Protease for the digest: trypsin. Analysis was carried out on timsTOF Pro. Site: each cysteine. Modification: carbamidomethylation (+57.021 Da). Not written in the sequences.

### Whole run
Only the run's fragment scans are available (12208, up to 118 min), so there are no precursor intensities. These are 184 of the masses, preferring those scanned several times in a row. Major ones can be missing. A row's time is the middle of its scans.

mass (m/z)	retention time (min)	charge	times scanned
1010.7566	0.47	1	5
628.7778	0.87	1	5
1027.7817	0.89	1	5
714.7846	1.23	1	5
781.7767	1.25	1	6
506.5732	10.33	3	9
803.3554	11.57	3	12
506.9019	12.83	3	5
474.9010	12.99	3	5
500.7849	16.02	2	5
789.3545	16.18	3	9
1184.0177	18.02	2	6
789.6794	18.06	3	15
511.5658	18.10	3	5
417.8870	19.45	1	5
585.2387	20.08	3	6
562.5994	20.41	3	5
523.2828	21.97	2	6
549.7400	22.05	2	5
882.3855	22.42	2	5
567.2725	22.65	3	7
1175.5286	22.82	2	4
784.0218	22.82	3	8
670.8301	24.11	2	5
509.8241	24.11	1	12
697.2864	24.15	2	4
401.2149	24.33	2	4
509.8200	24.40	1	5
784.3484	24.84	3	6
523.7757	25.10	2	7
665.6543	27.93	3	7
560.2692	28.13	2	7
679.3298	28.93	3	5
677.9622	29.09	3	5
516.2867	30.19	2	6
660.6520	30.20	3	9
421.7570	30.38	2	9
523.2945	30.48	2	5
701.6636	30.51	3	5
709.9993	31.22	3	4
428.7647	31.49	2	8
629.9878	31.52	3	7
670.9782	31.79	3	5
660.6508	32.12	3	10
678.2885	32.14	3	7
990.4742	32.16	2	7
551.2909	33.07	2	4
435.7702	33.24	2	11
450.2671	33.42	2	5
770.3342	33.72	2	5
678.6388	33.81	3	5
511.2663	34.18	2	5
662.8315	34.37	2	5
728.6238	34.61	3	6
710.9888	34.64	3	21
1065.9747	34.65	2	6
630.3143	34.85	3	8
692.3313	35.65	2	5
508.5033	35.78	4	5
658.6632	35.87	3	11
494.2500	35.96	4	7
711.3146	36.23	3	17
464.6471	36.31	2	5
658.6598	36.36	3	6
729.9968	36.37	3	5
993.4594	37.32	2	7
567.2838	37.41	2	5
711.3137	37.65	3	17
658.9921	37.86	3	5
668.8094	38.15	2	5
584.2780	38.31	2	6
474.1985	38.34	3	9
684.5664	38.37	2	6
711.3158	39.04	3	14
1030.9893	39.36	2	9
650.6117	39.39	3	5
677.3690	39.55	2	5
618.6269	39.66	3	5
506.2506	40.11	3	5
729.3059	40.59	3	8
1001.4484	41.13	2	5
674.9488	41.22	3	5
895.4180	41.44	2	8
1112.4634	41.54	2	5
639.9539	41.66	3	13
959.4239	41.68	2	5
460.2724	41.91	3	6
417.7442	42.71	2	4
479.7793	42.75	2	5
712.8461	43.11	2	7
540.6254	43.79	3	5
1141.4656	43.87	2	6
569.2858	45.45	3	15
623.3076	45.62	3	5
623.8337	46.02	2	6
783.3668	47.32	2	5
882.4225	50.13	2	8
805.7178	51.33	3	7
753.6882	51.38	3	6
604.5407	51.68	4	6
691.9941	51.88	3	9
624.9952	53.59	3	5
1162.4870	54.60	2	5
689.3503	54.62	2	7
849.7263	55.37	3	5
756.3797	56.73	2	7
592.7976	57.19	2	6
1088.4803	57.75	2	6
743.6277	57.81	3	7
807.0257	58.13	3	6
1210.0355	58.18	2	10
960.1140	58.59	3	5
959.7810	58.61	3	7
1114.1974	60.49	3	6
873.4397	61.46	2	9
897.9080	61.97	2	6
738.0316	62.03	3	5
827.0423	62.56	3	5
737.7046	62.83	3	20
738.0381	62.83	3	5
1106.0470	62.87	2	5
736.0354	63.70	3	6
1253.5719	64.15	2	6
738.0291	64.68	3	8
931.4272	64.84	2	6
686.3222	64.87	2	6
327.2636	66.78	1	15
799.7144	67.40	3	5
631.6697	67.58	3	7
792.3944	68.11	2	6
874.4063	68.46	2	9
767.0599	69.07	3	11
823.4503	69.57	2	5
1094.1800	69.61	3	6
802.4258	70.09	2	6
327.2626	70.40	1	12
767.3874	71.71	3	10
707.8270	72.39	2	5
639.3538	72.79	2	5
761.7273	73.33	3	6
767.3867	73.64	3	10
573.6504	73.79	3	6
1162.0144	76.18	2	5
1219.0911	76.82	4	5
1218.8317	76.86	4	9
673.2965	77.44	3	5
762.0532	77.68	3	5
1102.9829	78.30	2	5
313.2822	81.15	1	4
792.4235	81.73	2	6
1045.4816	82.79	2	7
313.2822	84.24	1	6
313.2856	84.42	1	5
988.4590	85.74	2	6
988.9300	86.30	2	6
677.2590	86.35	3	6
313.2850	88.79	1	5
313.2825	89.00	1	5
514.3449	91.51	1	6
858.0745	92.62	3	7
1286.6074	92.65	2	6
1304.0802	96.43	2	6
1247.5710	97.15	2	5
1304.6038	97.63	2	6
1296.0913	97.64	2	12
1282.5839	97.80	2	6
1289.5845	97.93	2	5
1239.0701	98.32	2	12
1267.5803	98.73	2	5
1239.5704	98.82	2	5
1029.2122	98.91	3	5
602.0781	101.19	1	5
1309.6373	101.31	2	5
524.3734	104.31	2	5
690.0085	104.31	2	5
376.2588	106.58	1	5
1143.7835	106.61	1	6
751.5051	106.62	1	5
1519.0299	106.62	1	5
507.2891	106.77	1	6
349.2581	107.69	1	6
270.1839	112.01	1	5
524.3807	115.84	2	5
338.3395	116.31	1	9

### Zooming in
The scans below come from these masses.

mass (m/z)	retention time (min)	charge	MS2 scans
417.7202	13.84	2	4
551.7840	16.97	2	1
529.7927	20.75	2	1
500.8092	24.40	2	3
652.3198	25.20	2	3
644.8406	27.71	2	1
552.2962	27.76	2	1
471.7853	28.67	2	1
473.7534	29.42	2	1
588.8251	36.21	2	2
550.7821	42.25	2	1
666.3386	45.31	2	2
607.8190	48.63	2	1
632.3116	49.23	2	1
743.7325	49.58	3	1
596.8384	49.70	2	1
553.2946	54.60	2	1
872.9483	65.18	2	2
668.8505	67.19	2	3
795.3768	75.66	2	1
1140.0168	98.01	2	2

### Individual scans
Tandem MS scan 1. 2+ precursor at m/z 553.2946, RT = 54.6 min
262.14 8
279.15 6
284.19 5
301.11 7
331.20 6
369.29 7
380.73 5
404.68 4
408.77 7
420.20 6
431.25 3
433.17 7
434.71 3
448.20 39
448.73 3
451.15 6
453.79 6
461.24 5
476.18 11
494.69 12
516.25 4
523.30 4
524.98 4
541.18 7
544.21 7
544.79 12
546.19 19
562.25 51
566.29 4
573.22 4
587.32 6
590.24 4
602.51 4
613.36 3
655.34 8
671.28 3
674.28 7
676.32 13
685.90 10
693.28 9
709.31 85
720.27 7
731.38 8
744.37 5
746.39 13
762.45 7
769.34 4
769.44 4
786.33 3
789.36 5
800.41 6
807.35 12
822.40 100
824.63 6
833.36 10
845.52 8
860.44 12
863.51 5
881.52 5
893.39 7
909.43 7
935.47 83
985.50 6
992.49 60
Leading candidate: LGLLFNGEDK 99%
Interpreted peaks:
262.14 8 y2
279.15 6 unknown
284.19 5 b3
301.11 7 internal-NGE
331.20 6 unknown
369.29 7 unknown
380.73 5 unknown
404.68 4 unknown
408.77 7 unknown
420.20 6 unknown
431.25 3 unknown
433.17 7 unknown
434.71 3 unknown
448.20 39 y4
448.73 3 unknown
451.15 6 unknown
453.79 6 unknown
461.24 5 unknown
476.18 11 unknown
494.69 12 unknown
516.25 4 unknown
523.30 4 unknown
524.98 4 unknown
541.18 7 unknown
544.21 7 unknown
544.79 12 precursor-NH3^2
546.19 19 unknown
562.25 51 y5
566.29 4 unknown
573.22 4 unknown
587.32 6 unknown
590.24 4 unknown
602.51 4 unknown
613.36 3 unknown
655.34 8 unknown
671.28 3 unknown
674.28 7 unknown
676.32 13 unknown
685.90 10 unknown
693.28 9 unknown
709.31 85 y6
720.27 7 unknown
731.38 8 unknown
744.37 5 unknown
746.39 13 unknown
762.45 7 unknown
769.34 4 unknown
769.44 4 unknown
786.33 3 unknown
789.36 5 unknown
800.41 6 unknown
807.35 12 unknown
822.40 100 y7
824.63 6 unknown
833.36 10 unknown
845.52 8 unknown
860.44 12 unknown
863.51 5 unknown
881.52 5 unknown
893.39 7 unknown
909.43 7 unknown
935.47 83 y8
985.50 6 unknown
992.49 60 y9

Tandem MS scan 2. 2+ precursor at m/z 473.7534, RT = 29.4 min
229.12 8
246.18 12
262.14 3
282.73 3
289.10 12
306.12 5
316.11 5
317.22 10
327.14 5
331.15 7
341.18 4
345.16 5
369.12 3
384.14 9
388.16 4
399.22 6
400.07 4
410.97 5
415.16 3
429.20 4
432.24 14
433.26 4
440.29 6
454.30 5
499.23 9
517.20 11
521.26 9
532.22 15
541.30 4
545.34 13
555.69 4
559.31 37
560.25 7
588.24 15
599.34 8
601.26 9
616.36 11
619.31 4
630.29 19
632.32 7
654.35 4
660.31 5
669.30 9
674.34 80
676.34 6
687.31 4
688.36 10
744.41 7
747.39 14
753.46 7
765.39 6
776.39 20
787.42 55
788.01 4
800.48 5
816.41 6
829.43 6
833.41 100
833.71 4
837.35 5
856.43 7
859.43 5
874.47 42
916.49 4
Leading candidate: IGCALDAVK 99%
Interpreted peaks:
229.12 8 unknown
246.18 12 y2
262.14 3 unknown
282.73 3 unknown
289.10 12 internal-GCA
306.12 5 unknown
316.11 5 unknown
317.22 10 y3
327.14 5 unknown
331.15 7 unknown
341.18 4 unknown
345.16 5 internal-CAL
369.12 3 unknown
384.14 9 unknown
388.16 4 unknown
399.22 6 internal-LDAV
400.07 4 unknown
410.97 5 unknown
415.16 3 unknown
429.20 4 unknown
432.24 14 y4
433.26 4 unknown
440.29 6 unknown
454.30 5 unknown
499.23 9 unknown
517.20 11 unknown
521.26 9 unknown
532.22 15 unknown
541.30 4 unknown
545.34 13 y5
555.69 4 unknown
559.31 37 unknown
560.25 7 unknown
588.24 15 unknown
599.34 8 y6-NH3
601.26 9 unknown
616.36 11 y6
619.31 4 unknown
630.29 19 b6
632.32 7 unknown
654.35 4 unknown
660.31 5 unknown
669.30 9 unknown
674.34 80 unknown
676.34 6 unknown
687.31 4 unknown
688.36 10 unknown
744.41 7 unknown
747.39 14 unknown
753.46 7 unknown
765.39 6 unknown
776.39 20 y7
787.42 55 unknown
788.01 4 unknown
800.48 5 unknown
816.41 6 unknown
829.43 6 unknown
833.41 100 y8
833.71 4 unknown
837.35 5 unknown
856.43 7 unknown
859.43 5 unknown
874.47 42 unknown
916.49 4 unknown

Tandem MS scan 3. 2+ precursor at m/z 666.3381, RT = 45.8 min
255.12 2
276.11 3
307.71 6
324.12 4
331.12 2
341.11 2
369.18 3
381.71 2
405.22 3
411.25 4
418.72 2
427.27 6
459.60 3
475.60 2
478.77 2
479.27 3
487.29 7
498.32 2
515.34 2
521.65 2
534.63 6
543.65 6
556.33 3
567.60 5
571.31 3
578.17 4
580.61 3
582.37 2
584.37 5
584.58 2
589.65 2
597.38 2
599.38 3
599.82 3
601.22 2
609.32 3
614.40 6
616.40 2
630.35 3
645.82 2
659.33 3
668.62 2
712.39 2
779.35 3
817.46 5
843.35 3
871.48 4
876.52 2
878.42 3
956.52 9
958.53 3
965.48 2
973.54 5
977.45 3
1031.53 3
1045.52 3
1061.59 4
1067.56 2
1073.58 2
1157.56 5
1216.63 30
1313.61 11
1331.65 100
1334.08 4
Leading candidate: DNEPFDVALRR 99%
Interpreted peaks:
255.12 2 unknown
276.11 3 unknown
307.71 6 y5^2
324.12 4 unknown
331.12 2 a3
341.11 2 b3-H2O
369.18 3 unknown
381.71 2 unknown
405.22 3 unknown
411.25 4 unknown
418.72 2 unknown
427.27 6 y3-NH3
459.60 3 unknown
475.60 2 unknown
478.77 2 y8-NH3^2
479.27 3 unknown
487.29 7 y8^2
498.32 2 y4-NH3
515.34 2 y4
521.65 2 unknown
534.63 6 unknown
543.65 6 unknown
556.33 3 unknown
567.60 5 unknown
571.31 3 unknown
578.17 4 unknown
580.61 3 unknown
582.37 2 unknown
584.37 5 unknown
584.58 2 unknown
589.65 2 unknown
597.38 2 y5-NH3
599.38 3 unknown
599.82 3 y10-H2O^2
601.22 2 unknown
609.32 3 unknown
614.40 6 y5
616.40 2 unknown
630.35 3 unknown
645.82 2 unknown
659.33 3 unknown
668.62 2 unknown
712.39 2 unknown
779.35 3 unknown
817.46 5 unknown
843.35 3 unknown
871.48 4 unknown
876.52 2 y7
878.42 3 unknown
956.52 9 y8-NH3
958.53 3 unknown
965.48 2 unknown
973.54 5 y8
977.45 3 unknown
1031.53 3 unknown
1045.52 3 unknown
1061.59 4 unknown
1067.56 2 unknown
1073.58 2 unknown
1157.56 5 b10
1216.63 30 y10
1313.61 11 unknown
1331.65 100 unknown
1334.08 4 unknown

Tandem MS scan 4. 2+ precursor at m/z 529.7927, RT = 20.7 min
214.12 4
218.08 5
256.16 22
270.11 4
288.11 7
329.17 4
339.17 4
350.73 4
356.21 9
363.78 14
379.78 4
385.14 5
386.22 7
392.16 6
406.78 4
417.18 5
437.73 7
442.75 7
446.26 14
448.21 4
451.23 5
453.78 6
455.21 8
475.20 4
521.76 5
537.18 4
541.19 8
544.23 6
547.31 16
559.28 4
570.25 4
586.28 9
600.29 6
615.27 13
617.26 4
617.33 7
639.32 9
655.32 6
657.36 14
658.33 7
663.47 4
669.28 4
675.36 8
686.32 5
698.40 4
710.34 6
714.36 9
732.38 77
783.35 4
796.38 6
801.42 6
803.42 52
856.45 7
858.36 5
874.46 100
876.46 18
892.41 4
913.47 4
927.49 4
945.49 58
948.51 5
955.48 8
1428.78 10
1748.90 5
Leading candidate: IAADNKLADK 60%
Interpreted peaks:
214.12 4 unknown
218.08 5 unknown
256.16 22 b3
270.11 4 unknown
288.11 7 unknown
329.17 4 unknown
339.17 4 unknown
350.73 4 unknown
356.21 9 unknown
363.78 14 unknown
379.78 4 unknown
385.14 5 unknown
386.22 7 unknown
392.16 6 unknown
406.78 4 unknown
417.18 5 unknown
437.73 7 y8^2
442.75 7 unknown
446.26 14 y4
448.21 4 unknown
451.23 5 unknown
453.78 6 unknown
455.21 8 unknown
475.20 4 unknown
521.76 5 unknown
537.18 4 unknown
541.19 8 unknown
544.23 6 unknown
547.31 16 unknown
559.28 4 unknown
570.25 4 unknown
586.28 9 unknown
600.29 6 unknown
615.27 13 unknown
617.26 4 unknown
617.33 7 unknown
639.32 9 unknown
655.32 6 unknown
657.36 14 unknown
658.33 7 unknown
663.47 4 unknown
669.28 4 unknown
675.36 8 unknown
686.32 5 unknown
698.40 4 unknown
710.34 6 unknown
714.36 9 unknown
732.38 77 unknown
783.35 4 unknown
796.38 6 unknown
801.42 6 unknown
803.42 52 y7
856.45 7 y8-H2O
858.36 5 unknown
874.46 100 y8
876.46 18 unknown
892.41 4 unknown
913.47 4 unknown
927.49 4 y9-H2O
945.49 58 y9
948.51 5 unknown
955.48 8 unknown
1428.78 10 unknown
1748.90 5 unknown

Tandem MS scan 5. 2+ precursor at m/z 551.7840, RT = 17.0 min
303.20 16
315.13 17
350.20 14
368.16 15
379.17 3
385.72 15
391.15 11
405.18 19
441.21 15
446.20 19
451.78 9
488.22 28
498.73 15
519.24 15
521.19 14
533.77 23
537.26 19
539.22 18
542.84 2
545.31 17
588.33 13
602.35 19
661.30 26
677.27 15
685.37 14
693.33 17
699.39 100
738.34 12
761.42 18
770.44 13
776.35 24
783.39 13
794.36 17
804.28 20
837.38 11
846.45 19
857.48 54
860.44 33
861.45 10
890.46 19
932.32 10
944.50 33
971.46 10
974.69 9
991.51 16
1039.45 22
Leading candidate: SASSAPAEVVGK 99%
Interpreted peaks:
303.20 16 y3
315.13 17 b4-H2O
350.20 14 y7^2
368.16 15 unknown
379.17 3 unknown
385.72 15 y8^2
391.15 11 unknown
405.18 19 unknown
441.21 15 unknown
446.20 19 unknown
451.78 9 unknown
488.22 28 unknown
498.73 15 unknown
519.24 15 unknown
521.19 14 unknown
533.77 23 unknown
537.26 19 unknown
539.22 18 unknown
542.84 2 unknown
545.31 17 unknown
588.33 13 unknown
602.35 19 y6
661.30 26 unknown
677.27 15 unknown
685.37 14 unknown
693.33 17 unknown
699.39 100 y7
738.34 12 unknown
761.42 18 unknown
770.44 13 y8
776.35 24 unknown
783.39 13 unknown
794.36 17 unknown
804.28 20 unknown
837.38 11 unknown
846.45 19 unknown
857.48 54 y9
860.44 33 unknown
861.45 10 unknown
890.46 19 unknown
932.32 10 unknown
944.50 33 y10
971.46 10 unknown
974.69 9 unknown
991.51 16 unknown
1039.45 22 unknown

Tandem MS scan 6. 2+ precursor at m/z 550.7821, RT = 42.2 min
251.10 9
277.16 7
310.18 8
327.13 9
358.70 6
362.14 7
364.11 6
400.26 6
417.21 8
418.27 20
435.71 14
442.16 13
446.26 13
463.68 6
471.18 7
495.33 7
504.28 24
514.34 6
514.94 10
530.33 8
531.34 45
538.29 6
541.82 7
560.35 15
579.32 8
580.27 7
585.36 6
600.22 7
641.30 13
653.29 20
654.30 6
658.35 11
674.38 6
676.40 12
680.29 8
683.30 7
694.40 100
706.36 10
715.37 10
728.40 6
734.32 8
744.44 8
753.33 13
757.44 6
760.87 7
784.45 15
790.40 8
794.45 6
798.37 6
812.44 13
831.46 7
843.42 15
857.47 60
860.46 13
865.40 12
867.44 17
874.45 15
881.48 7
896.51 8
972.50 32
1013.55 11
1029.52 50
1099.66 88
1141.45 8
Leading candidate: AGDYYLGTIK 99%
Interpreted peaks:
251.10 9 unknown
277.16 7 unknown
310.18 8 unknown
327.13 9 unknown
358.70 6 unknown
362.14 7 unknown
364.11 6 unknown
400.26 6 unknown
417.21 8 unknown
418.27 20 y4
435.71 14 unknown
442.16 13 internal-DYY
446.26 13 unknown
463.68 6 unknown
471.18 7 unknown
495.33 7 unknown
504.28 24 unknown
514.34 6 unknown
514.94 10 unknown
530.33 8 unknown
531.34 45 y5
538.29 6 unknown
541.82 7 unknown
560.35 15 unknown
579.32 8 unknown
580.27 7 unknown
585.36 6 unknown
600.22 7 unknown
641.30 13 unknown
653.29 20 unknown
654.30 6 unknown
658.35 11 unknown
674.38 6 unknown
676.40 12 y6-H2O
680.29 8 unknown
683.30 7 b6
694.40 100 y6
706.36 10 unknown
715.37 10 unknown
728.40 6 unknown
734.32 8 unknown
744.44 8 unknown
753.33 13 unknown
757.44 6 unknown
760.87 7 unknown
784.45 15 unknown
790.40 8 unknown
794.45 6 unknown
798.37 6 unknown
812.44 13 unknown
831.46 7 unknown
843.42 15 unknown
857.47 60 y7
860.46 13 unknown
865.40 12 unknown
867.44 17 unknown
874.45 15 unknown
881.48 7 unknown
896.51 8 unknown
972.50 32 y8
1013.55 11 unknown
1029.52 50 y9
1099.66 88 unknown
1141.45 8 unknown

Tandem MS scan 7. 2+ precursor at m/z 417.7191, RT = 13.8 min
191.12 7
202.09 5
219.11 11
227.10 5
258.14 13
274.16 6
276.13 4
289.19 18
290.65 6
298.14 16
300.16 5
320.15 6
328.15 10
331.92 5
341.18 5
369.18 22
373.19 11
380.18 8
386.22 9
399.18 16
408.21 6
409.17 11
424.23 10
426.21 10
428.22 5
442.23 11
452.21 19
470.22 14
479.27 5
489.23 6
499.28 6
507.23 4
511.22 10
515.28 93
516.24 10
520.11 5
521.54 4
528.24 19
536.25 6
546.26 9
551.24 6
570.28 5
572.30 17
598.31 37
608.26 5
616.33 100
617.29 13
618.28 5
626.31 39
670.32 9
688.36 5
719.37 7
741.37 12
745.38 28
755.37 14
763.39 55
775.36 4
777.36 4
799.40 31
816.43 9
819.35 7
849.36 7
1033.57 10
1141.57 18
Leading candidate: AFTPEAAK 98%
Interpreted peaks:
191.12 7 a2
202.09 5 unknown
219.11 11 b2
227.10 5 internal-PE
258.14 13 y5^2
274.16 6 unknown
276.13 4 unknown
289.19 18 y3
290.65 6 unknown
298.14 16 internal-PEA
300.16 5 unknown
320.15 6 b3
328.15 10 unknown
331.92 5 unknown
341.18 5 unknown
369.18 22 unknown
373.19 11 y7-H2O^2
380.18 8 unknown
386.22 9 unknown
399.18 16 internal-TPEA
408.21 6 unknown
409.17 11 unknown
424.23 10 unknown
426.21 10 unknown
428.22 5 unknown
442.23 11 unknown
452.21 19 unknown
470.22 14 unknown
479.27 5 unknown
489.23 6 unknown
499.28 6 unknown
507.23 4 unknown
511.22 10 unknown
515.28 93 y5
516.24 10 unknown
520.11 5 unknown
521.54 4 unknown
528.24 19 b5-H2O
536.25 6 unknown
546.26 9 b5
551.24 6 unknown
570.28 5 unknown
572.30 17 unknown
598.31 37 y6-H2O
608.26 5 unknown
616.33 100 y6
617.29 13 b6
618.28 5 unknown
626.31 39 unknown
670.32 9 b7-H2O
688.36 5 unknown
719.37 7 unknown
741.37 12 unknown
745.38 28 y7-H2O
755.37 14 unknown
763.39 55 y7
775.36 4 unknown
777.36 4 unknown
799.40 31 unknown
816.43 9 unknown
819.35 7 unknown
849.36 7 unknown
1033.57 10 unknown
1141.57 18 unknown

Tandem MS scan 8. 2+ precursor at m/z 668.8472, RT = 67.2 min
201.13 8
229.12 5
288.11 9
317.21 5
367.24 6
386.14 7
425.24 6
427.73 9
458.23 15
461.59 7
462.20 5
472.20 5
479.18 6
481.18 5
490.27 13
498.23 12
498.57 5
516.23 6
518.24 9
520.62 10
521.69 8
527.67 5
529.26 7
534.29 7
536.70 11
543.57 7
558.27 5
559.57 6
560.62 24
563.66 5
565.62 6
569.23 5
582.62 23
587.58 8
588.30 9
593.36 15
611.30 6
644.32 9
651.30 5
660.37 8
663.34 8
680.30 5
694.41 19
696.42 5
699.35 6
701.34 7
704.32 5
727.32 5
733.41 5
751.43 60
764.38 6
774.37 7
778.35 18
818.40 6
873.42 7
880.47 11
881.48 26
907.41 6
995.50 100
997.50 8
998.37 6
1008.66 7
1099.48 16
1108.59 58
Leading candidate: DLLDEGTLYVAK 99%
Interpreted peaks:
201.13 8 unknown
229.12 5 unknown
288.11 9 unknown
317.21 5 unknown
367.24 6 unknown
386.14 7 unknown
425.24 6 unknown
427.73 9 unknown
458.23 15 unknown
461.59 7 unknown
462.20 5 unknown
472.20 5 unknown
479.18 6 unknown
481.18 5 unknown
490.27 13 unknown
498.23 12 unknown
498.57 5 unknown
516.23 6 unknown
518.24 9 unknown
520.62 10 unknown
521.69 8 unknown
527.67 5 unknown
529.26 7 unknown
534.29 7 unknown
536.70 11 unknown
543.57 7 unknown
558.27 5 unknown
559.57 6 unknown
560.62 24 unknown
563.66 5 unknown
565.62 6 unknown
569.23 5 unknown
582.62 23 unknown
587.58 8 unknown
588.30 9 unknown
593.36 15 y5
611.30 6 unknown
644.32 9 unknown
651.30 5 unknown
660.37 8 unknown
663.34 8 unknown
680.30 5 unknown
694.41 19 y6
696.42 5 unknown
699.35 6 unknown
701.34 7 unknown
704.32 5 unknown
727.32 5 unknown
733.41 5 unknown
751.43 60 y7
764.38 6 unknown
774.37 7 unknown
778.35 18 unknown
818.40 6 unknown
873.42 7 unknown
880.47 11 y8
881.48 26 unknown
907.41 6 unknown
995.50 100 y9
997.50 8 unknown
998.37 6 unknown
1008.66 7 unknown
1099.48 16 unknown
1108.59 58 y10

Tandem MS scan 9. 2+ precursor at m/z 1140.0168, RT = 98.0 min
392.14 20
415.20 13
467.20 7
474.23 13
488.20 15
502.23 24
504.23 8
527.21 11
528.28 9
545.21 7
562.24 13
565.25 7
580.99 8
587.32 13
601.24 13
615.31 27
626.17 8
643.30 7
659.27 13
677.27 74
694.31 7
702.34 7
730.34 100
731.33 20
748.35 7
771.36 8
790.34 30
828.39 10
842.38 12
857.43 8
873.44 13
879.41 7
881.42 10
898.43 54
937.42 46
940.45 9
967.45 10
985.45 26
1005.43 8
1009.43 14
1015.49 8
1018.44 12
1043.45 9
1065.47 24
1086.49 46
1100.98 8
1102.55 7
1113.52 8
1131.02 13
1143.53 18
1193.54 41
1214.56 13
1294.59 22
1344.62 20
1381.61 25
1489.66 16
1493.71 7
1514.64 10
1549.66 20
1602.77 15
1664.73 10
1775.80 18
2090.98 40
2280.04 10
Leading candidate: none found

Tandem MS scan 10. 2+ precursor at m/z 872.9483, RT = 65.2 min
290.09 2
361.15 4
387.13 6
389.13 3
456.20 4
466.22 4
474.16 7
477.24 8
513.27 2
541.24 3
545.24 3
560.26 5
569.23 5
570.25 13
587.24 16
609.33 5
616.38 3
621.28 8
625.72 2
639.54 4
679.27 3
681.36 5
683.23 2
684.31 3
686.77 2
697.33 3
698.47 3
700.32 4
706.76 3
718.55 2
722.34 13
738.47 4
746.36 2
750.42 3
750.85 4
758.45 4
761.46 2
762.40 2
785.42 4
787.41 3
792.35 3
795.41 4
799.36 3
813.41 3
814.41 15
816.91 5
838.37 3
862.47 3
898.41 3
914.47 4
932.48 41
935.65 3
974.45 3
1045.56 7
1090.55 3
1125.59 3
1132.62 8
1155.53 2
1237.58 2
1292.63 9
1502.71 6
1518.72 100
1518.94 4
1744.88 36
Leading candidate: LLPECSLPLTGSGCIK 90%
Interpreted peaks:
290.09 2 unknown
361.15 4 unknown
387.13 6 unknown
389.13 3 unknown
456.20 4 unknown
466.22 4 unknown
474.16 7 unknown
477.24 8 y4
513.27 2 internal-PLTGSG
541.24 3 unknown
545.24 3 unknown
560.26 5 unknown
569.23 5 unknown
570.25 13 unknown
587.24 16 internal-PECSL
609.33 5 unknown
616.38 3 unknown
621.28 8 unknown
625.72 2 unknown
639.54 4 unknown
679.27 3 unknown
681.36 5 unknown
683.23 2 unknown
684.31 3 unknown
686.77 2 unknown
697.33 3 unknown
698.47 3 unknown
700.32 4 b6
706.76 3 unknown
718.55 2 unknown
722.34 13 y7
738.47 4 unknown
746.36 2 unknown
750.42 3 unknown
750.85 4 y14-H2O^2
758.45 4 unknown
761.46 2 unknown
762.40 2 unknown
785.42 4 unknown
787.41 3 unknown
792.35 3 unknown
795.41 4 unknown
799.36 3 unknown
813.41 3 b7
814.41 15 unknown
816.91 5 unknown
838.37 3 unknown
862.47 3 unknown
898.41 3 unknown
914.47 4 y9-H2O
932.48 41 y9
935.65 3 unknown
974.45 3 unknown
1045.56 7 y10
1090.55 3 unknown
1125.59 3 unknown
1132.62 8 unknown
1155.53 2 unknown
1237.58 2 unknown
1292.63 9 y12
1502.71 6 unknown
1518.72 100 y14
1518.94 4 unknown
1744.88 36 precursor

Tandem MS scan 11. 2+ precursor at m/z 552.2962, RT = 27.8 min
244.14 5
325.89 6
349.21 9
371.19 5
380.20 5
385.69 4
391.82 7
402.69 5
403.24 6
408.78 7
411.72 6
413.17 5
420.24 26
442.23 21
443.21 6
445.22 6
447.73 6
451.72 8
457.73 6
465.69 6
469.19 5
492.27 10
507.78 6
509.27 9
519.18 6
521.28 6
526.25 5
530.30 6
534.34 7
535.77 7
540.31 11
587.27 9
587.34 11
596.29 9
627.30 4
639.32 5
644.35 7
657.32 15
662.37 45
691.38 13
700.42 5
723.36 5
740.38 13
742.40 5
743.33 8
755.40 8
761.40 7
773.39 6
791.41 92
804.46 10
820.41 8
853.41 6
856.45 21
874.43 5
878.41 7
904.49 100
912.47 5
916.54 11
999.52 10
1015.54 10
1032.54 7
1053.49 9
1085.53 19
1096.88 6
Leading candidate: AQLEEIATTK 99%
Interpreted peaks:
244.14 5 unknown
325.89 6 unknown
349.21 9 y3
371.19 5 internal-QLE
380.20 5 unknown
385.69 4 unknown
391.82 7 unknown
402.69 5 unknown
403.24 6 unknown
408.78 7 unknown
411.72 6 unknown
413.17 5 unknown
420.24 26 y4
442.23 21 b4
443.21 6 internal-EEIA
445.22 6 unknown
447.73 6 unknown
451.72 8 unknown
457.73 6 unknown
465.69 6 unknown
469.19 5 unknown
492.27 10 unknown
507.78 6 y9-H2O^2
509.27 9 unknown
519.18 6 unknown
521.28 6 unknown
526.25 5 unknown
530.30 6 unknown
534.34 7 unknown
535.77 7 unknown
540.31 11 unknown
587.27 9 unknown
587.34 11 unknown
596.29 9 unknown
627.30 4 unknown
639.32 5 unknown
644.35 7 y6-H2O
657.32 15 unknown
662.37 45 y6
691.38 13 unknown
700.42 5 unknown
723.36 5 unknown
740.38 13 unknown
742.40 5 unknown
743.33 8 unknown
755.40 8 b7
761.40 7 unknown
773.39 6 y7-H2O
791.41 92 y7
804.46 10 unknown
820.41 8 unknown
853.41 6 unknown
856.45 21 b8
874.43 5 unknown
878.41 7 unknown
904.49 100 y8
912.47 5 unknown
916.54 11 unknown
999.52 10 unknown
1015.54 10 y9-NH3
1032.54 7 y9
1053.49 9 unknown
1085.53 19 unknown
1096.88 6 unknown

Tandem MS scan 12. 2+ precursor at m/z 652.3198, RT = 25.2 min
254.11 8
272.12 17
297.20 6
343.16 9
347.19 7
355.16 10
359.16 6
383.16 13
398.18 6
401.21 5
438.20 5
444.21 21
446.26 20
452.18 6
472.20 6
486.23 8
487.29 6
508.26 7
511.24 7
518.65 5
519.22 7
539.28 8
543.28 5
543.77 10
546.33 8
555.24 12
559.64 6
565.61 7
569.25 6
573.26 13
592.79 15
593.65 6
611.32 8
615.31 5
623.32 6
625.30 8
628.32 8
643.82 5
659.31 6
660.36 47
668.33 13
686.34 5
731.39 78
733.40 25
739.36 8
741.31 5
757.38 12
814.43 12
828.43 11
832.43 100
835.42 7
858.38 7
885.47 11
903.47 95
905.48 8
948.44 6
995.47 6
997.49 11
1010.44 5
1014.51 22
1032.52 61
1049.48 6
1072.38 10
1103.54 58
Leading candidate: EAAEATADVVAEK 99%
Interpreted peaks:
254.11 8 b3-H2O
272.12 17 b3
297.20 6 unknown
343.16 9 internal-AAEA
347.19 7 y3
355.16 10 unknown
359.16 6 internal-ATAD
383.16 13 b4-H2O
398.18 6 unknown
401.21 5 unknown
438.20 5 unknown
444.21 21 a5
446.26 20 y4
452.18 6 unknown
472.20 6 b5
486.23 8 unknown
487.29 6 unknown
508.26 7 y10-NH3^2
511.24 7 unknown
518.65 5 unknown
519.22 7 unknown
539.28 8 unknown
543.28 5 y11-H2O^2
543.77 10 y11-NH3^2
546.33 8 unknown
555.24 12 b6-H2O
559.64 6 unknown
565.61 7 unknown
569.25 6 unknown
573.26 13 b6
592.79 15 unknown
593.65 6 unknown
611.32 8 unknown
615.31 5 unknown
623.32 6 unknown
625.30 8 unknown
628.32 8 unknown
643.82 5 precursor-NH3^2
659.31 6 unknown
660.36 47 y6
668.33 13 unknown
686.34 5 unknown
731.39 78 y7
733.40 25 unknown
739.36 8 unknown
741.31 5 b8-H2O
757.38 12 unknown
814.43 12 y8-H2O
828.43 11 unknown
832.43 100 y8
835.42 7 unknown
858.38 7 b9
885.47 11 y9-H2O
903.47 95 y9
905.48 8 unknown
948.44 6 unknown
995.47 6 unknown
997.49 11 unknown
1010.44 5 unknown
1014.51 22 y10-H2O
1032.52 61 y10
1049.48 6 unknown
1072.38 10 unknown
1103.54 58 unknown

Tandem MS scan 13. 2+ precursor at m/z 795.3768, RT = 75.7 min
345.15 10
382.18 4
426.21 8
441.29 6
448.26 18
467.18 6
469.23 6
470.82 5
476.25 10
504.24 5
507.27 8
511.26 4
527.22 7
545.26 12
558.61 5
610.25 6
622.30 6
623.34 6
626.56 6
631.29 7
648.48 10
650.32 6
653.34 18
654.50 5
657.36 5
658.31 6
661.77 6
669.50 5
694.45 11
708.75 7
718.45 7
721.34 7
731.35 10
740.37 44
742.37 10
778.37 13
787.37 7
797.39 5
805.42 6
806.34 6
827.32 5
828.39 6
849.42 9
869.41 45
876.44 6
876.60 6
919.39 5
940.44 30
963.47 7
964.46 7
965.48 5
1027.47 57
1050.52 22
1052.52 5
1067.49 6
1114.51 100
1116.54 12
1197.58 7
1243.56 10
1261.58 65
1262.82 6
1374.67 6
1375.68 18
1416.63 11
Leading candidate: GASIFSSAESFAM[Oxidation]IR 99%
Interpreted peaks:
345.15 10 unknown
382.18 4 unknown
426.21 8 y7-H2O^2
441.29 6 unknown
448.26 18 a5
467.18 6 unknown
469.23 6 unknown
470.82 5 unknown
476.25 10 b5
504.24 5 unknown
507.27 8 unknown
511.26 4 unknown
527.22 7 unknown
545.26 12 b6-H2O
558.61 5 unknown
610.25 6 unknown
622.30 6 unknown
623.34 6 unknown
626.56 6 unknown
631.29 7 y11^2
648.48 10 unknown
650.32 6 b7
653.34 18 y5
654.50 5 unknown
657.36 5 unknown
658.31 6 unknown
661.77 6 unknown
669.50 5 unknown
694.45 11 unknown
708.75 7 unknown
718.45 7 unknown
721.34 7 b8
731.35 10 y13^2
740.37 44 y6
742.37 10 unknown
778.37 13 unknown
787.37 7 unknown
797.39 5 unknown
805.42 6 unknown
806.34 6 unknown
827.32 5 unknown
828.39 6 unknown
849.42 9 unknown
869.41 45 y7
876.44 6 unknown
876.60 6 unknown
919.39 5 b10-H2O
940.44 30 y8
963.47 7 unknown
964.46 7 unknown
965.48 5 unknown
1027.47 57 y9
1050.52 22 y10-CH4SO
1052.52 5 unknown
1067.49 6 unknown
1114.51 100 y10
1116.54 12 unknown
1197.58 7 y11-CH4SO
1243.56 10 y11-H2O
1261.58 65 y11
1262.82 6 unknown
1374.67 6 y12
1375.68 18 unknown
1416.63 11 unknown

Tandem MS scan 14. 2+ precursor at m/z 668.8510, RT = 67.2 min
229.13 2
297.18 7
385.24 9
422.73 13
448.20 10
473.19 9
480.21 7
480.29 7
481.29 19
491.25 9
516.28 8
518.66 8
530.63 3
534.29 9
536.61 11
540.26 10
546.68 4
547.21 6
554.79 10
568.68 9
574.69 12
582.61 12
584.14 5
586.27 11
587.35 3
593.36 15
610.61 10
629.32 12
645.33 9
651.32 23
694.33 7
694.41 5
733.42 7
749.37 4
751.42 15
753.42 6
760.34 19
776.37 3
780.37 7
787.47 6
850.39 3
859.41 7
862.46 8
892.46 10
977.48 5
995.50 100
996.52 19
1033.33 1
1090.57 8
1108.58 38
The same precursor as scan 8 and at about the same time. Recurring here: scan 8's y5, y6, y7, y9 and y10.
Leading candidate: DLLDEGTLYVAK 99%
Interpreted peaks:
229.13 2 unknown
297.18 7 unknown
385.24 9 unknown
422.73 13 unknown
448.20 10 unknown
473.19 9 unknown
480.21 7 unknown
480.29 7 y4
481.29 19 unknown
491.25 9 unknown
516.28 8 unknown
518.66 8 unknown
530.63 3 unknown
534.29 9 unknown
536.61 11 unknown
540.26 10 unknown
546.68 4 unknown
547.21 6 unknown
554.79 10 y10^2
568.68 9 unknown
574.69 12 unknown
582.61 12 unknown
584.14 5 unknown
586.27 11 b5
587.35 3 unknown
593.36 15 y5
610.61 10 unknown
629.32 12 unknown
645.33 9 unknown
651.32 23 unknown
694.33 7 unknown
694.41 5 y6
733.42 7 y7-H2O
749.37 4 unknown
751.42 15 y7
753.42 6 unknown
760.34 19 unknown
776.37 3 unknown
780.37 7 unknown
787.47 6 unknown
850.39 3 unknown
859.41 7 unknown
862.46 8 y8-H2O
892.46 10 unknown
977.48 5 y9-H2O
995.50 100 y9
996.52 19 unknown
1033.33 1 unknown
1090.57 8 y10-H2O
1108.58 38 y10

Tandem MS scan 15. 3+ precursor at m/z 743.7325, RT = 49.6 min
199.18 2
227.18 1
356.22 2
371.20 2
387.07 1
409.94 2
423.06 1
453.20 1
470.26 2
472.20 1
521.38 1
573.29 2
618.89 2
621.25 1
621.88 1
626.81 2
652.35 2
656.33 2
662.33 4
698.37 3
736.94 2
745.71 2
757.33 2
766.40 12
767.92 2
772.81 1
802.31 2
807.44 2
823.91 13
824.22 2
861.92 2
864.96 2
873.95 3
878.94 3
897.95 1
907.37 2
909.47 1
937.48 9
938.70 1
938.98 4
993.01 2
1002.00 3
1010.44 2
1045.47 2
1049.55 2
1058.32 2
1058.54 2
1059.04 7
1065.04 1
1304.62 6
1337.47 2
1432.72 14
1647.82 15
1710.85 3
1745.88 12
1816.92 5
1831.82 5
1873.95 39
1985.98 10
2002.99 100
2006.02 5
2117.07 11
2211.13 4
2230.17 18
Leading candidate: no peptide assigned

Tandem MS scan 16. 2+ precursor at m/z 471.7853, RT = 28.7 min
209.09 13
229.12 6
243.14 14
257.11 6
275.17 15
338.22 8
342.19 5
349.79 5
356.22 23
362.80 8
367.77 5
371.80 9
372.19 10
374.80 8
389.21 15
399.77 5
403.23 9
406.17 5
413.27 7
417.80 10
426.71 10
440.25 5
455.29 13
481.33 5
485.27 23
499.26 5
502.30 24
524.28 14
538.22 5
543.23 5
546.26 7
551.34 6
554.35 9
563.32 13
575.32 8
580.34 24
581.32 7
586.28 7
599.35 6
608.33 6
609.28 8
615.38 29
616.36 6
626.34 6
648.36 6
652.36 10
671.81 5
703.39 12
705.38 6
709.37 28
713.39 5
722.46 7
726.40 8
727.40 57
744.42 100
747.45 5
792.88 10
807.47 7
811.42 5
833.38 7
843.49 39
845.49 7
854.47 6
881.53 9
Leading candidate: VVELLNKQ 99%
Interpreted peaks:
209.09 13 unknown
229.12 6 internal-VE
243.14 14 y4-NH3^2
257.11 6 unknown
275.17 15 y2
338.22 8 unknown
342.19 5 unknown
349.79 5 unknown
356.22 23 unknown
362.80 8 unknown
367.77 5 unknown
371.80 9 unknown
372.19 10 y3-NH3
374.80 8 unknown
389.21 15 y3
399.77 5 unknown
403.23 9 unknown
406.17 5 unknown
413.27 7 unknown
417.80 10 unknown
426.71 10 unknown
440.25 5 unknown
455.29 13 unknown
481.33 5 unknown
485.27 23 y4-NH3
499.26 5 unknown
502.30 24 y4
524.28 14 unknown
538.22 5 unknown
543.23 5 unknown
546.26 7 unknown
551.34 6 unknown
554.35 9 b5
563.32 13 unknown
575.32 8 unknown
580.34 24 unknown
581.32 7 unknown
586.28 7 unknown
599.35 6 unknown
608.33 6 unknown
609.28 8 unknown
615.38 29 y5
616.36 6 unknown
626.34 6 unknown
648.36 6 unknown
652.36 10 unknown
671.81 5 unknown
703.39 12 unknown
705.38 6 unknown
709.37 28 unknown
713.39 5 unknown
722.46 7 unknown
726.40 8 unknown
727.40 57 y6-NH3
744.42 100 y6
747.45 5 unknown
792.88 10 unknown
807.47 7 unknown
811.42 5 unknown
833.38 7 unknown
843.49 39 y7
845.49 7 unknown
854.47 6 unknown
881.53 9 unknown

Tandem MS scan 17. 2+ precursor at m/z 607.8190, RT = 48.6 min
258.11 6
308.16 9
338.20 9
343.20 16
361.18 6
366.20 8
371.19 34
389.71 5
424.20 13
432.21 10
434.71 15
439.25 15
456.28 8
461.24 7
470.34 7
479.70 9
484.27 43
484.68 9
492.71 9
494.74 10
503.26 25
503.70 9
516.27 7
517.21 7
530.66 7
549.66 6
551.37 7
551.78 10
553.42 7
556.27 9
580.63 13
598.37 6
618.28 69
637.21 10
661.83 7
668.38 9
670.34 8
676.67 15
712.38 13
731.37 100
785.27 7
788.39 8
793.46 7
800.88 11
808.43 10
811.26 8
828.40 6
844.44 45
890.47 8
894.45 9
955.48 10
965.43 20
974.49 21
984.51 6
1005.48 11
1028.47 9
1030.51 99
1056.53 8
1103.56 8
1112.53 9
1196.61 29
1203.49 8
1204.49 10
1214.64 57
Leading candidate: LAGEILDAAEGR 99%
Interpreted peaks:
258.11 6 unknown
308.16 9 unknown
338.20 9 unknown
343.20 16 unknown
361.18 6 y3
366.20 8 unknown
371.19 34 b4
389.71 5 unknown
424.20 13 unknown
432.21 10 y4
434.71 15 unknown
439.25 15 unknown
456.28 8 a5
461.24 7 unknown
470.34 7 unknown
479.70 9 unknown
484.27 43 b5
484.68 9 unknown
492.71 9 unknown
494.74 10 unknown
503.26 25 y5
503.70 9 unknown
516.27 7 unknown
517.21 7 unknown
530.66 7 unknown
549.66 6 unknown
551.37 7 unknown
551.78 10 unknown
553.42 7 unknown
556.27 9 unknown
580.63 13 unknown
598.37 6 unknown
618.28 69 y6
637.21 10 unknown
661.83 7 unknown
668.38 9 unknown
670.34 8 unknown
676.67 15 unknown
712.38 13 b7
731.37 100 y7
785.27 7 unknown
788.39 8 unknown
793.46 7 unknown
800.88 11 unknown
808.43 10 unknown
811.26 8 unknown
828.40 6 unknown
844.44 45 y8
890.47 8 unknown
894.45 9 unknown
955.48 10 y9-H2O
965.43 20 unknown
974.49 21 unknown
984.51 6 unknown
1005.48 11 unknown
1028.47 9 unknown
1030.51 99 y10
1056.53 8 unknown
1103.56 8 unknown
1112.53 9 unknown
1196.61 29 unknown
1203.49 8 unknown
1204.49 10 unknown
1214.64 57 unknown

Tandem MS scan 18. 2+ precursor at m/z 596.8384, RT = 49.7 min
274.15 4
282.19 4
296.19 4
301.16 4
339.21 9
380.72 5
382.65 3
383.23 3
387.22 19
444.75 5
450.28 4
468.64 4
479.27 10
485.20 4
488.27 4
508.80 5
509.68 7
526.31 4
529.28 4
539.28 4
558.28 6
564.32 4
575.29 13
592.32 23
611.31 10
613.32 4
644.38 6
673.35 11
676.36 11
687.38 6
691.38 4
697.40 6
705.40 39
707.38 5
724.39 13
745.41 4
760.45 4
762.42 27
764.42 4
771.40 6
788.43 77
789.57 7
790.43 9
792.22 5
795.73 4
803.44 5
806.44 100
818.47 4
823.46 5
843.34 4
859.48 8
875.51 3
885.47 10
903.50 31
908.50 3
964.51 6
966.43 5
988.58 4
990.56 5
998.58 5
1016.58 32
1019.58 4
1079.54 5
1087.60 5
Leading candidate: GLHAVNITPIAS 90%
Interpreted peaks:
274.15 4 unknown
282.19 4 unknown
296.19 4 unknown
301.16 4 unknown
339.21 9 unknown
380.72 5 unknown
382.65 3 unknown
383.23 3 internal-TPIA
387.22 19 y4
444.75 5 unknown
450.28 4 unknown
468.64 4 unknown
479.27 10 unknown
485.20 4 unknown
488.27 4 y5
508.80 5 b10^2
509.68 7 unknown
526.31 4 unknown
529.28 4 unknown
539.28 4 unknown
558.28 6 unknown
564.32 4 unknown
575.29 13 b6-NH3
592.32 23 b6
611.31 10 unknown
613.32 4 unknown
644.38 6 unknown
673.35 11 unknown
676.36 11 unknown
687.38 6 b7-H2O
691.38 4 unknown
697.40 6 unknown
705.40 39 b7
707.38 5 unknown
724.39 13 unknown
745.41 4 unknown
760.45 4 unknown
762.42 27 unknown
764.42 4 unknown
771.40 6 unknown
788.43 77 b8-H2O
789.57 7 unknown
790.43 9 unknown
792.22 5 unknown
795.73 4 unknown
803.44 5 unknown
806.44 100 b8
818.47 4 unknown
823.46 5 unknown
843.34 4 unknown
859.48 8 unknown
875.51 3 a9
885.47 10 b9-H2O
903.50 31 b9
908.50 3 unknown
964.51 6 unknown
966.43 5 unknown
988.58 4 a10
990.56 5 unknown
998.58 5 b10-H2O
1016.58 32 b10
1019.58 4 unknown
1079.54 5 unknown
1087.60 5 b11

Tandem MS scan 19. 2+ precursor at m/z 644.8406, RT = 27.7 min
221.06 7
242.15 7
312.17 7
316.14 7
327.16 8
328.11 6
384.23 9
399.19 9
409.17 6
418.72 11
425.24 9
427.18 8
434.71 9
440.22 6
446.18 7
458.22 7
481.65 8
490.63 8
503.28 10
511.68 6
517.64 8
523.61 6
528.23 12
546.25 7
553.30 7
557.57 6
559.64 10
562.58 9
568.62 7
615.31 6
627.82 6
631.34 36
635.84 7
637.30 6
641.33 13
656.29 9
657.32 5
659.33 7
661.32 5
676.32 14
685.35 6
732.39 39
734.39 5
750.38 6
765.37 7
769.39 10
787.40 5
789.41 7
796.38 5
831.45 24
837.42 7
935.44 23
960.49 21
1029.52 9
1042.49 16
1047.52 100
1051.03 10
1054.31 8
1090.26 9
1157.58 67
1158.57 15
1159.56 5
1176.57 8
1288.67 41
Leading candidate: LQSEVDNKVEK 70%
Interpreted peaks:
221.06 7 unknown
242.15 7 b2
312.17 7 unknown
316.14 7 unknown
327.16 8 unknown
328.11 6 unknown
384.23 9 unknown
399.19 9 unknown
409.17 6 unknown
418.72 11 unknown
425.24 9 unknown
427.18 8 unknown
434.71 9 unknown
440.22 6 b4-H2O
446.18 7 unknown
458.22 7 b4
481.65 8 unknown
490.63 8 unknown
503.28 10 unknown
511.68 6 unknown
517.64 8 unknown
523.61 6 unknown
528.23 12 unknown
546.25 7 unknown
553.30 7 unknown
557.57 6 unknown
559.64 10 unknown
562.58 9 unknown
568.62 7 unknown
615.31 6 unknown
627.82 6 unknown
631.34 36 unknown
635.84 7 precursor-H2O^2
637.30 6 unknown
641.33 13 unknown
656.29 9 unknown
657.32 5 unknown
659.33 7 unknown
661.32 5 unknown
676.32 14 unknown
685.35 6 unknown
732.39 39 y6
734.39 5 unknown
750.38 6 unknown
765.37 7 unknown
769.39 10 unknown
787.40 5 unknown
789.41 7 unknown
796.38 5 unknown
831.45 24 y7
837.42 7 unknown
935.44 23 unknown
960.49 21 y8
1029.52 9 y9-H2O
1042.49 16 unknown
1047.52 100 y9
1051.03 10 unknown
1054.31 8 unknown
1090.26 9 unknown
1157.58 67 y10-H2O
1158.57 15 y10-NH3
1159.56 5 unknown
1176.57 8 unknown
1288.67 41 precursor

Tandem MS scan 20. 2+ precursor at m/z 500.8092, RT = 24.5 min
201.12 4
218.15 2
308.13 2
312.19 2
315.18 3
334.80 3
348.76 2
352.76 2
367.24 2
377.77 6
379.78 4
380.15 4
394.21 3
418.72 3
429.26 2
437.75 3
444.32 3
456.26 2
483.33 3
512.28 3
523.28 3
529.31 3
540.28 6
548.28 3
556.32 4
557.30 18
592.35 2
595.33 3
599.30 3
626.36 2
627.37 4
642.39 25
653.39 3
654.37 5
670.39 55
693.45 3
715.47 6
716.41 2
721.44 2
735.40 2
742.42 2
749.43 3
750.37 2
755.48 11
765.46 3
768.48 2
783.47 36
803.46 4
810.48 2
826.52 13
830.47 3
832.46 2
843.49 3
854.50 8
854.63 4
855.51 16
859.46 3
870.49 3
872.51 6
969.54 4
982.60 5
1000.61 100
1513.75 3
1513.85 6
Leading candidate: ERGITILAK 98%
Interpreted peaks:
201.12 4 y2-NH3
218.15 2 y2
308.13 2 unknown
312.19 2 unknown
315.18 3 a3
334.80 3 unknown
348.76 2 unknown
352.76 2 unknown
367.24 2 unknown
377.77 6 unknown
379.78 4 unknown
380.15 4 unknown
394.21 3 unknown
418.72 3 unknown
429.26 2 unknown
437.75 3 unknown
444.32 3 y4
456.26 2 b4
483.33 3 unknown
512.28 3 unknown
523.28 3 unknown
529.31 3 unknown
540.28 6 b5-NH3
548.28 3 unknown
556.32 4 unknown
557.30 18 b5
592.35 2 unknown
595.33 3 unknown
599.30 3 unknown
626.36 2 unknown
627.37 4 unknown
642.39 25 a6
653.39 3 unknown
654.37 5 unknown
670.39 55 b6
693.45 3 unknown
715.47 6 y7
716.41 2 unknown
721.44 2 unknown
735.40 2 unknown
742.42 2 unknown
749.43 3 unknown
750.37 2 unknown
755.48 11 unknown
765.46 3 b7-H2O
768.48 2 unknown
783.47 36 b7
803.46 4 unknown
810.48 2 unknown
826.52 13 unknown
830.47 3 unknown
832.46 2 unknown
843.49 3 unknown
854.50 8 b8
854.63 4 unknown
855.51 16 unknown
859.46 3 unknown
870.49 3 unknown
872.51 6 unknown
969.54 4 unknown
982.60 5 unknown
1000.61 100 precursor
1513.75 3 unknown
1513.85 6 unknown

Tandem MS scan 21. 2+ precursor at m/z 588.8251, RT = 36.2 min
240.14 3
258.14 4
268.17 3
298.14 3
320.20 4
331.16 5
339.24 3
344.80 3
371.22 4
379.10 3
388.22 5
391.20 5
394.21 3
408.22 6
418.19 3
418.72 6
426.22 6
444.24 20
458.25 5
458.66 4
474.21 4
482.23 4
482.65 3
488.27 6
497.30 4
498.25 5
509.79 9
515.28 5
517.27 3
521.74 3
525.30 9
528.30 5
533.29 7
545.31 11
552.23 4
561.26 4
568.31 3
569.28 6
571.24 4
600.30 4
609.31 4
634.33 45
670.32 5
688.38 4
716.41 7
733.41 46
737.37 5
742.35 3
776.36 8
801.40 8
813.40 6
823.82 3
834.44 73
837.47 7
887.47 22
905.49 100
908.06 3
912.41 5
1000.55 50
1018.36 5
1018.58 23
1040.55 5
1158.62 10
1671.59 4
Leading candidate: SAIATVTDVTAK 99%
Interpreted peaks:
240.14 3 unknown
258.14 4 unknown
268.17 3 unknown
298.14 3 unknown
320.20 4 unknown
331.16 5 unknown
339.24 3 unknown
344.80 3 unknown
371.22 4 unknown
379.10 3 unknown
388.22 5 unknown
391.20 5 unknown
394.21 3 unknown
408.22 6 unknown
418.19 3 unknown
418.72 6 unknown
426.22 6 unknown
444.24 20 b5
458.25 5 unknown
458.66 4 unknown
474.21 4 unknown
482.23 4 unknown
482.65 3 unknown
488.27 6 unknown
497.30 4 unknown
498.25 5 unknown
509.79 9 y10^2
515.28 5 y5-H2O
517.27 3 unknown
521.74 3 unknown
525.30 9 b6-H2O
528.30 5 unknown
533.29 7 y5
545.31 11 y11^2
552.23 4 unknown
561.26 4 unknown
568.31 3 unknown
569.28 6 unknown
571.24 4 unknown
600.30 4 unknown
609.31 4 unknown
634.33 45 y6
670.32 5 unknown
688.38 4 unknown
716.41 7 unknown
733.41 46 y7
737.37 5 unknown
742.35 3 unknown
776.36 8 unknown
801.40 8 unknown
813.40 6 unknown
823.82 3 unknown
834.44 73 y8
837.47 7 unknown
887.47 22 y9-H2O
905.49 100 y9
908.06 3 unknown
912.41 5 unknown
1000.55 50 y10-H2O
1018.36 5 unknown
1018.58 23 y10
1040.55 5 unknown
1158.62 10 unknown
1671.59 4 unknown

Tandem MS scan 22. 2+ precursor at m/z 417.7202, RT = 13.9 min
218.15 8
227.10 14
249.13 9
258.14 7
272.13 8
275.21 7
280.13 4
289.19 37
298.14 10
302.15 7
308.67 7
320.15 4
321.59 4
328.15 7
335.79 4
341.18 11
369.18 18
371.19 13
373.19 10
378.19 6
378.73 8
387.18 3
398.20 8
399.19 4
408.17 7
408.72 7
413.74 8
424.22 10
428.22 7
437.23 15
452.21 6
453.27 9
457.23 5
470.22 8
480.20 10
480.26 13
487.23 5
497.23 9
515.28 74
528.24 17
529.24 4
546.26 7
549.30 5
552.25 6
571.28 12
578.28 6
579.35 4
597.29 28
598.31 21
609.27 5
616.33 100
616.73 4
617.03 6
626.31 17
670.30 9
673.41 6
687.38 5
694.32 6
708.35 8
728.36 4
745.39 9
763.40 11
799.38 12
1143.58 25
Same precursor as scan 7 and at about the same time. The peaks in common include scan 7's b3, b5, y3, y5, y5^2, y6 and y7.
Leading candidate: AFTPEAAK 95%
Interpreted peaks:
218.15 8 y2
227.10 14 internal-PE
249.13 9 unknown
258.14 7 y5^2
272.13 8 unknown
275.21 7 unknown
280.13 4 internal-PEA-H2O
289.19 37 y3
298.14 10 internal-PEA
302.15 7 b3-H2O
308.67 7 y6^2
320.15 4 b3
321.59 4 unknown
328.15 7 unknown
335.79 4 unknown
341.18 11 unknown
369.18 18 internal-PEAA
371.19 13 unknown
373.19 10 unknown
378.19 6 unknown
378.73 8 unknown
387.18 3 unknown
398.20 8 unknown
399.19 4 internal-TPEA
408.17 7 unknown
408.72 7 precursor-H2O^2
413.74 8 unknown
424.22 10 unknown
428.22 7 unknown
437.23 15 unknown
452.21 6 unknown
453.27 9 unknown
457.23 5 unknown
470.22 8 unknown
480.20 10 unknown
480.26 13 unknown
487.23 5 unknown
497.23 9 unknown
515.28 74 y5
528.24 17 b5-H2O
529.24 4 unknown
546.26 7 b5
549.30 5 unknown
552.25 6 unknown
571.28 12 unknown
578.28 6 unknown
579.35 4 unknown
597.29 28 unknown
598.31 21 y6-H2O
609.27 5 unknown
616.33 100 y6
616.73 4 unknown
617.03 6 unknown
626.31 17 unknown
670.30 9 unknown
673.41 6 unknown
687.38 5 unknown
694.32 6 unknown
708.35 8 unknown
728.36 4 unknown
745.39 9 y7-H2O
763.40 11 y7
799.38 12 unknown
1143.58 25 unknown

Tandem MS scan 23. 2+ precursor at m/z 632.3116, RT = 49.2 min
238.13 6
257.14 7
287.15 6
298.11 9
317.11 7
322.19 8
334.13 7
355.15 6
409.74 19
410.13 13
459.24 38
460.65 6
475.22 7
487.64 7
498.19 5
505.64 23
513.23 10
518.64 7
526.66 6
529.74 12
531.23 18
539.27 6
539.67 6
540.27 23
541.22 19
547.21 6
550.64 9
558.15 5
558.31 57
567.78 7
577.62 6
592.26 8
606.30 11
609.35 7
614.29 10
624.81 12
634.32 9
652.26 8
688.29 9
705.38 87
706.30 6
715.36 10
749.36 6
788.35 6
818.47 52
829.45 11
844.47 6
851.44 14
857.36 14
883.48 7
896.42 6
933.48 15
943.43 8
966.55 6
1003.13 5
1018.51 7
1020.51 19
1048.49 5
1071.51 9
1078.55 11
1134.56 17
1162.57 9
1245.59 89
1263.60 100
Leading candidate: EGGSDLFVHFR 99%
Interpreted peaks:
238.13 6 unknown
257.14 7 unknown
287.15 6 unknown
298.11 9 unknown
317.11 7 internal-GGSD
322.19 8 y2
334.13 7 unknown
355.15 6 unknown
409.74 19 y6^2
410.13 13 unknown
459.24 38 y3
460.65 6 unknown
475.22 7 unknown
487.64 7 unknown
498.19 5 unknown
505.64 23 unknown
513.23 10 unknown
518.64 7 unknown
526.66 6 unknown
529.74 12 unknown
531.23 18 unknown
539.27 6 y9^2
539.67 6 unknown
540.27 23 unknown
541.22 19 b6-H2O
547.21 6 unknown
550.64 9 unknown
558.15 5 unknown
558.31 57 y4
567.78 7 y10^2
577.62 6 unknown
592.26 8 unknown
606.30 11 unknown
609.35 7 unknown
614.29 10 unknown
624.81 12 unknown
634.32 9 unknown
652.26 8 unknown
688.29 9 b7-H2O
705.38 87 y5
706.30 6 b7
715.36 10 unknown
749.36 6 unknown
788.35 6 unknown
818.47 52 y6
829.45 11 unknown
844.47 6 unknown
851.44 14 unknown
857.36 14 unknown
883.48 7 unknown
896.42 6 unknown
933.48 15 y7
943.43 8 unknown
966.55 6 unknown
1003.13 5 unknown
1018.51 7 unknown
1020.51 19 y8
1048.49 5 unknown
1071.51 9 b10-H2O
1078.55 11 unknown
1134.56 17 y10
1162.57 9 unknown
1245.59 89 unknown
1263.60 100 precursor

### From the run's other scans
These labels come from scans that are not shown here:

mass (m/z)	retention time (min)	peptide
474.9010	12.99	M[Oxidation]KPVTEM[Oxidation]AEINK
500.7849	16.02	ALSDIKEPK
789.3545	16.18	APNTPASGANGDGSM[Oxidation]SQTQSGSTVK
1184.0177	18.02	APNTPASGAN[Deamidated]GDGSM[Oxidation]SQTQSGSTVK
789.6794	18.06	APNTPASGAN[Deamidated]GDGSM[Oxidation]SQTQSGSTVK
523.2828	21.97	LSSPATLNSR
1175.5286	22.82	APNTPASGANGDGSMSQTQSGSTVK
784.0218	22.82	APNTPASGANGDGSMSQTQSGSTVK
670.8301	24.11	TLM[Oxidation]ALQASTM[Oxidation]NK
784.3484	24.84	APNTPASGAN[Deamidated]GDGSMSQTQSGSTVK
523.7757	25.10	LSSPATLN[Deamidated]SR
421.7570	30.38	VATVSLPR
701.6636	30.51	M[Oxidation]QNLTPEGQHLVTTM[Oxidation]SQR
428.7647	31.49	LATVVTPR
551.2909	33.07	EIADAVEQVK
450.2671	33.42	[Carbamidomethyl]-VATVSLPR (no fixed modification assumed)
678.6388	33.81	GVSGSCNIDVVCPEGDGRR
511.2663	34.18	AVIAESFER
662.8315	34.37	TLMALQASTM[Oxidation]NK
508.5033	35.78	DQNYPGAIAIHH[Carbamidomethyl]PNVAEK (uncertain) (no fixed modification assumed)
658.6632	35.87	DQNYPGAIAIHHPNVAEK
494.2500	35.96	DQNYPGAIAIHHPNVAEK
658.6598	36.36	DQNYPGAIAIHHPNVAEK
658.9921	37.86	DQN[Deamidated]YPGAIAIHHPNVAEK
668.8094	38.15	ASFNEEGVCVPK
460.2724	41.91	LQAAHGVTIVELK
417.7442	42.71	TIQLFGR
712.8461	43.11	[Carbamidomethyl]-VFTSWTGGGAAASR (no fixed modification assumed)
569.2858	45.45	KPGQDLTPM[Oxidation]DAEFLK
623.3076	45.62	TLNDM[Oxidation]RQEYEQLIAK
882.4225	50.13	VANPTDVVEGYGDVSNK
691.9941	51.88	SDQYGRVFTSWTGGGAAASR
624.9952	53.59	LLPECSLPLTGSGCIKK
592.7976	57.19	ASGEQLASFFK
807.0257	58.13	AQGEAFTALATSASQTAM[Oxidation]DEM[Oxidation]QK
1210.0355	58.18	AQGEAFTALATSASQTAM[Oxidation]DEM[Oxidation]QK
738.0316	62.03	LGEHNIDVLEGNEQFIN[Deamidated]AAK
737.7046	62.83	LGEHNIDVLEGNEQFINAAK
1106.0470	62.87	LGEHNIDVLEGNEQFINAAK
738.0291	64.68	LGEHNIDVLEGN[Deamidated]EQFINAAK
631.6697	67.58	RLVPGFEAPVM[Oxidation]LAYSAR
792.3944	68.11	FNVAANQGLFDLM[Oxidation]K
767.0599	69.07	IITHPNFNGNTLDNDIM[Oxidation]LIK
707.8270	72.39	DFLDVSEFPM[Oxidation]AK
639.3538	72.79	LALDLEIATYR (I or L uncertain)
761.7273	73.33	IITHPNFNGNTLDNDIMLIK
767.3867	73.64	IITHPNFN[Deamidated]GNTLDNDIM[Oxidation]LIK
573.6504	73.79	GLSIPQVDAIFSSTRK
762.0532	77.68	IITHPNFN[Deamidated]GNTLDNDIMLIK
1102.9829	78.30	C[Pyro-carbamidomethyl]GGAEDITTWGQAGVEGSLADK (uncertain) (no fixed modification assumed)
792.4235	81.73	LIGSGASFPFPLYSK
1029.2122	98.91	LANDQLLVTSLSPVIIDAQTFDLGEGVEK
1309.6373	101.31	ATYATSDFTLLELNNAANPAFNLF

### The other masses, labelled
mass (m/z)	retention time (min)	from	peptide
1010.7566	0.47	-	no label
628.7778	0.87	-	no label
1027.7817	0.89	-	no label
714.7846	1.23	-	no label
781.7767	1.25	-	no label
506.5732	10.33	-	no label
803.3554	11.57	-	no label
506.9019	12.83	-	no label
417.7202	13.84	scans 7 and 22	AFTPEAAK
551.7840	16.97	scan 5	SASSAPAEVVGK
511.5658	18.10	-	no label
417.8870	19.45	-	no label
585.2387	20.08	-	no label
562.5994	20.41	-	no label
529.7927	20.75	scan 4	IAADNKLADK (uncertain)
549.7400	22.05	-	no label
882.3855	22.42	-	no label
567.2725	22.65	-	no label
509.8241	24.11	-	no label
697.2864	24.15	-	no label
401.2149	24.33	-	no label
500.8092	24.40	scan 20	ERGITILAK
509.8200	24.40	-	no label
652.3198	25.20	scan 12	EAAEATADVVAEK
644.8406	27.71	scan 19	LQSEVDNKVEK (uncertain)
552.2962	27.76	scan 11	AQLEEIATTK
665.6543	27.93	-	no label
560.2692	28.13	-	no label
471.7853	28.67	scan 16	VVELLNKQ
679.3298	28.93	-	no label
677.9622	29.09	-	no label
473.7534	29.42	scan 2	IGCALDAVK
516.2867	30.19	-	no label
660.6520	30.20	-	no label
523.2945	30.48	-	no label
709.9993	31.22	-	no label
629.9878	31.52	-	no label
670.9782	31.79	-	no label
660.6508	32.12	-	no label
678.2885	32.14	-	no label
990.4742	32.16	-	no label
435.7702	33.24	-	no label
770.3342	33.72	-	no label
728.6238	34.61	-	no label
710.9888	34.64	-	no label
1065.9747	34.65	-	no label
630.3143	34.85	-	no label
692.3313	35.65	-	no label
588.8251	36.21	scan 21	SAIATVTDVTAK
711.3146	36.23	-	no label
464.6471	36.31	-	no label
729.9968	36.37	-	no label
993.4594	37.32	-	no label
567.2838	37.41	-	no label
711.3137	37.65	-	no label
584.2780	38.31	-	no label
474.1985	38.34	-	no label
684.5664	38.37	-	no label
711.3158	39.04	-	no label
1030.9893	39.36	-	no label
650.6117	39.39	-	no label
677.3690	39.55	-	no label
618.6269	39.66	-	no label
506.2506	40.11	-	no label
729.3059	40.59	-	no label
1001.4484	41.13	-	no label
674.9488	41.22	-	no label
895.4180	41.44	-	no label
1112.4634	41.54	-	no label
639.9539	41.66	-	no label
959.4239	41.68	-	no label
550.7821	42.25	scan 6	AGDYYLGTIK
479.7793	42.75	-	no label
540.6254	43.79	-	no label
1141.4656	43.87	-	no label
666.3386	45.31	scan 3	DNEPFDVALRR
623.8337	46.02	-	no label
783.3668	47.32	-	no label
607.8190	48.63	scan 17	LAGEILDAAEGR
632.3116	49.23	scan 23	EGGSDLFVHFR
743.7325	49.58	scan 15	no label
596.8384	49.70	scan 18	GLHAVNITPIAS
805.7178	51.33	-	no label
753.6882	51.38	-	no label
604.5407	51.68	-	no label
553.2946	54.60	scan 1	LGLLFNGEDK
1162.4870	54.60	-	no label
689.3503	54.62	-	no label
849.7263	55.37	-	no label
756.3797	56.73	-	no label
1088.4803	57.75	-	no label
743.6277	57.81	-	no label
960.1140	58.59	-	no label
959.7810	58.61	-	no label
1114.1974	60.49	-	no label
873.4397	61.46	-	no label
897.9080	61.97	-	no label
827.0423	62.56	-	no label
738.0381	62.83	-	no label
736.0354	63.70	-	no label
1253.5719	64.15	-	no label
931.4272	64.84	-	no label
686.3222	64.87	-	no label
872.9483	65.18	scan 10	LLPECSLPLTGSGCIK
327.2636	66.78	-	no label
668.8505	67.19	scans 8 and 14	DLLDEGTLYVAK
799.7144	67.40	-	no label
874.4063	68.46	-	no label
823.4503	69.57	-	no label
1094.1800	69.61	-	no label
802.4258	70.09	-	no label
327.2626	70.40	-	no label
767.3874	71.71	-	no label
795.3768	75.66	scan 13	GASIFSSAESFAM[Oxidation]IR
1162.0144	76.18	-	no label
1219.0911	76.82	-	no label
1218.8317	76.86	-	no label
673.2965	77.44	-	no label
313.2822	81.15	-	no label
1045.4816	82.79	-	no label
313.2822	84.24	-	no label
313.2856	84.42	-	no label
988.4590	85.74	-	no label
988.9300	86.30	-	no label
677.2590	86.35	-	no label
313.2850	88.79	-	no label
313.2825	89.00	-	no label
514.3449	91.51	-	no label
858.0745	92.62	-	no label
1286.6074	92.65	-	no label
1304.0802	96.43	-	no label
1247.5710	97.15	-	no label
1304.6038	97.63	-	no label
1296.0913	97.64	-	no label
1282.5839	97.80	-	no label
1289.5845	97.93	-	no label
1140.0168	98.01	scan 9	no label
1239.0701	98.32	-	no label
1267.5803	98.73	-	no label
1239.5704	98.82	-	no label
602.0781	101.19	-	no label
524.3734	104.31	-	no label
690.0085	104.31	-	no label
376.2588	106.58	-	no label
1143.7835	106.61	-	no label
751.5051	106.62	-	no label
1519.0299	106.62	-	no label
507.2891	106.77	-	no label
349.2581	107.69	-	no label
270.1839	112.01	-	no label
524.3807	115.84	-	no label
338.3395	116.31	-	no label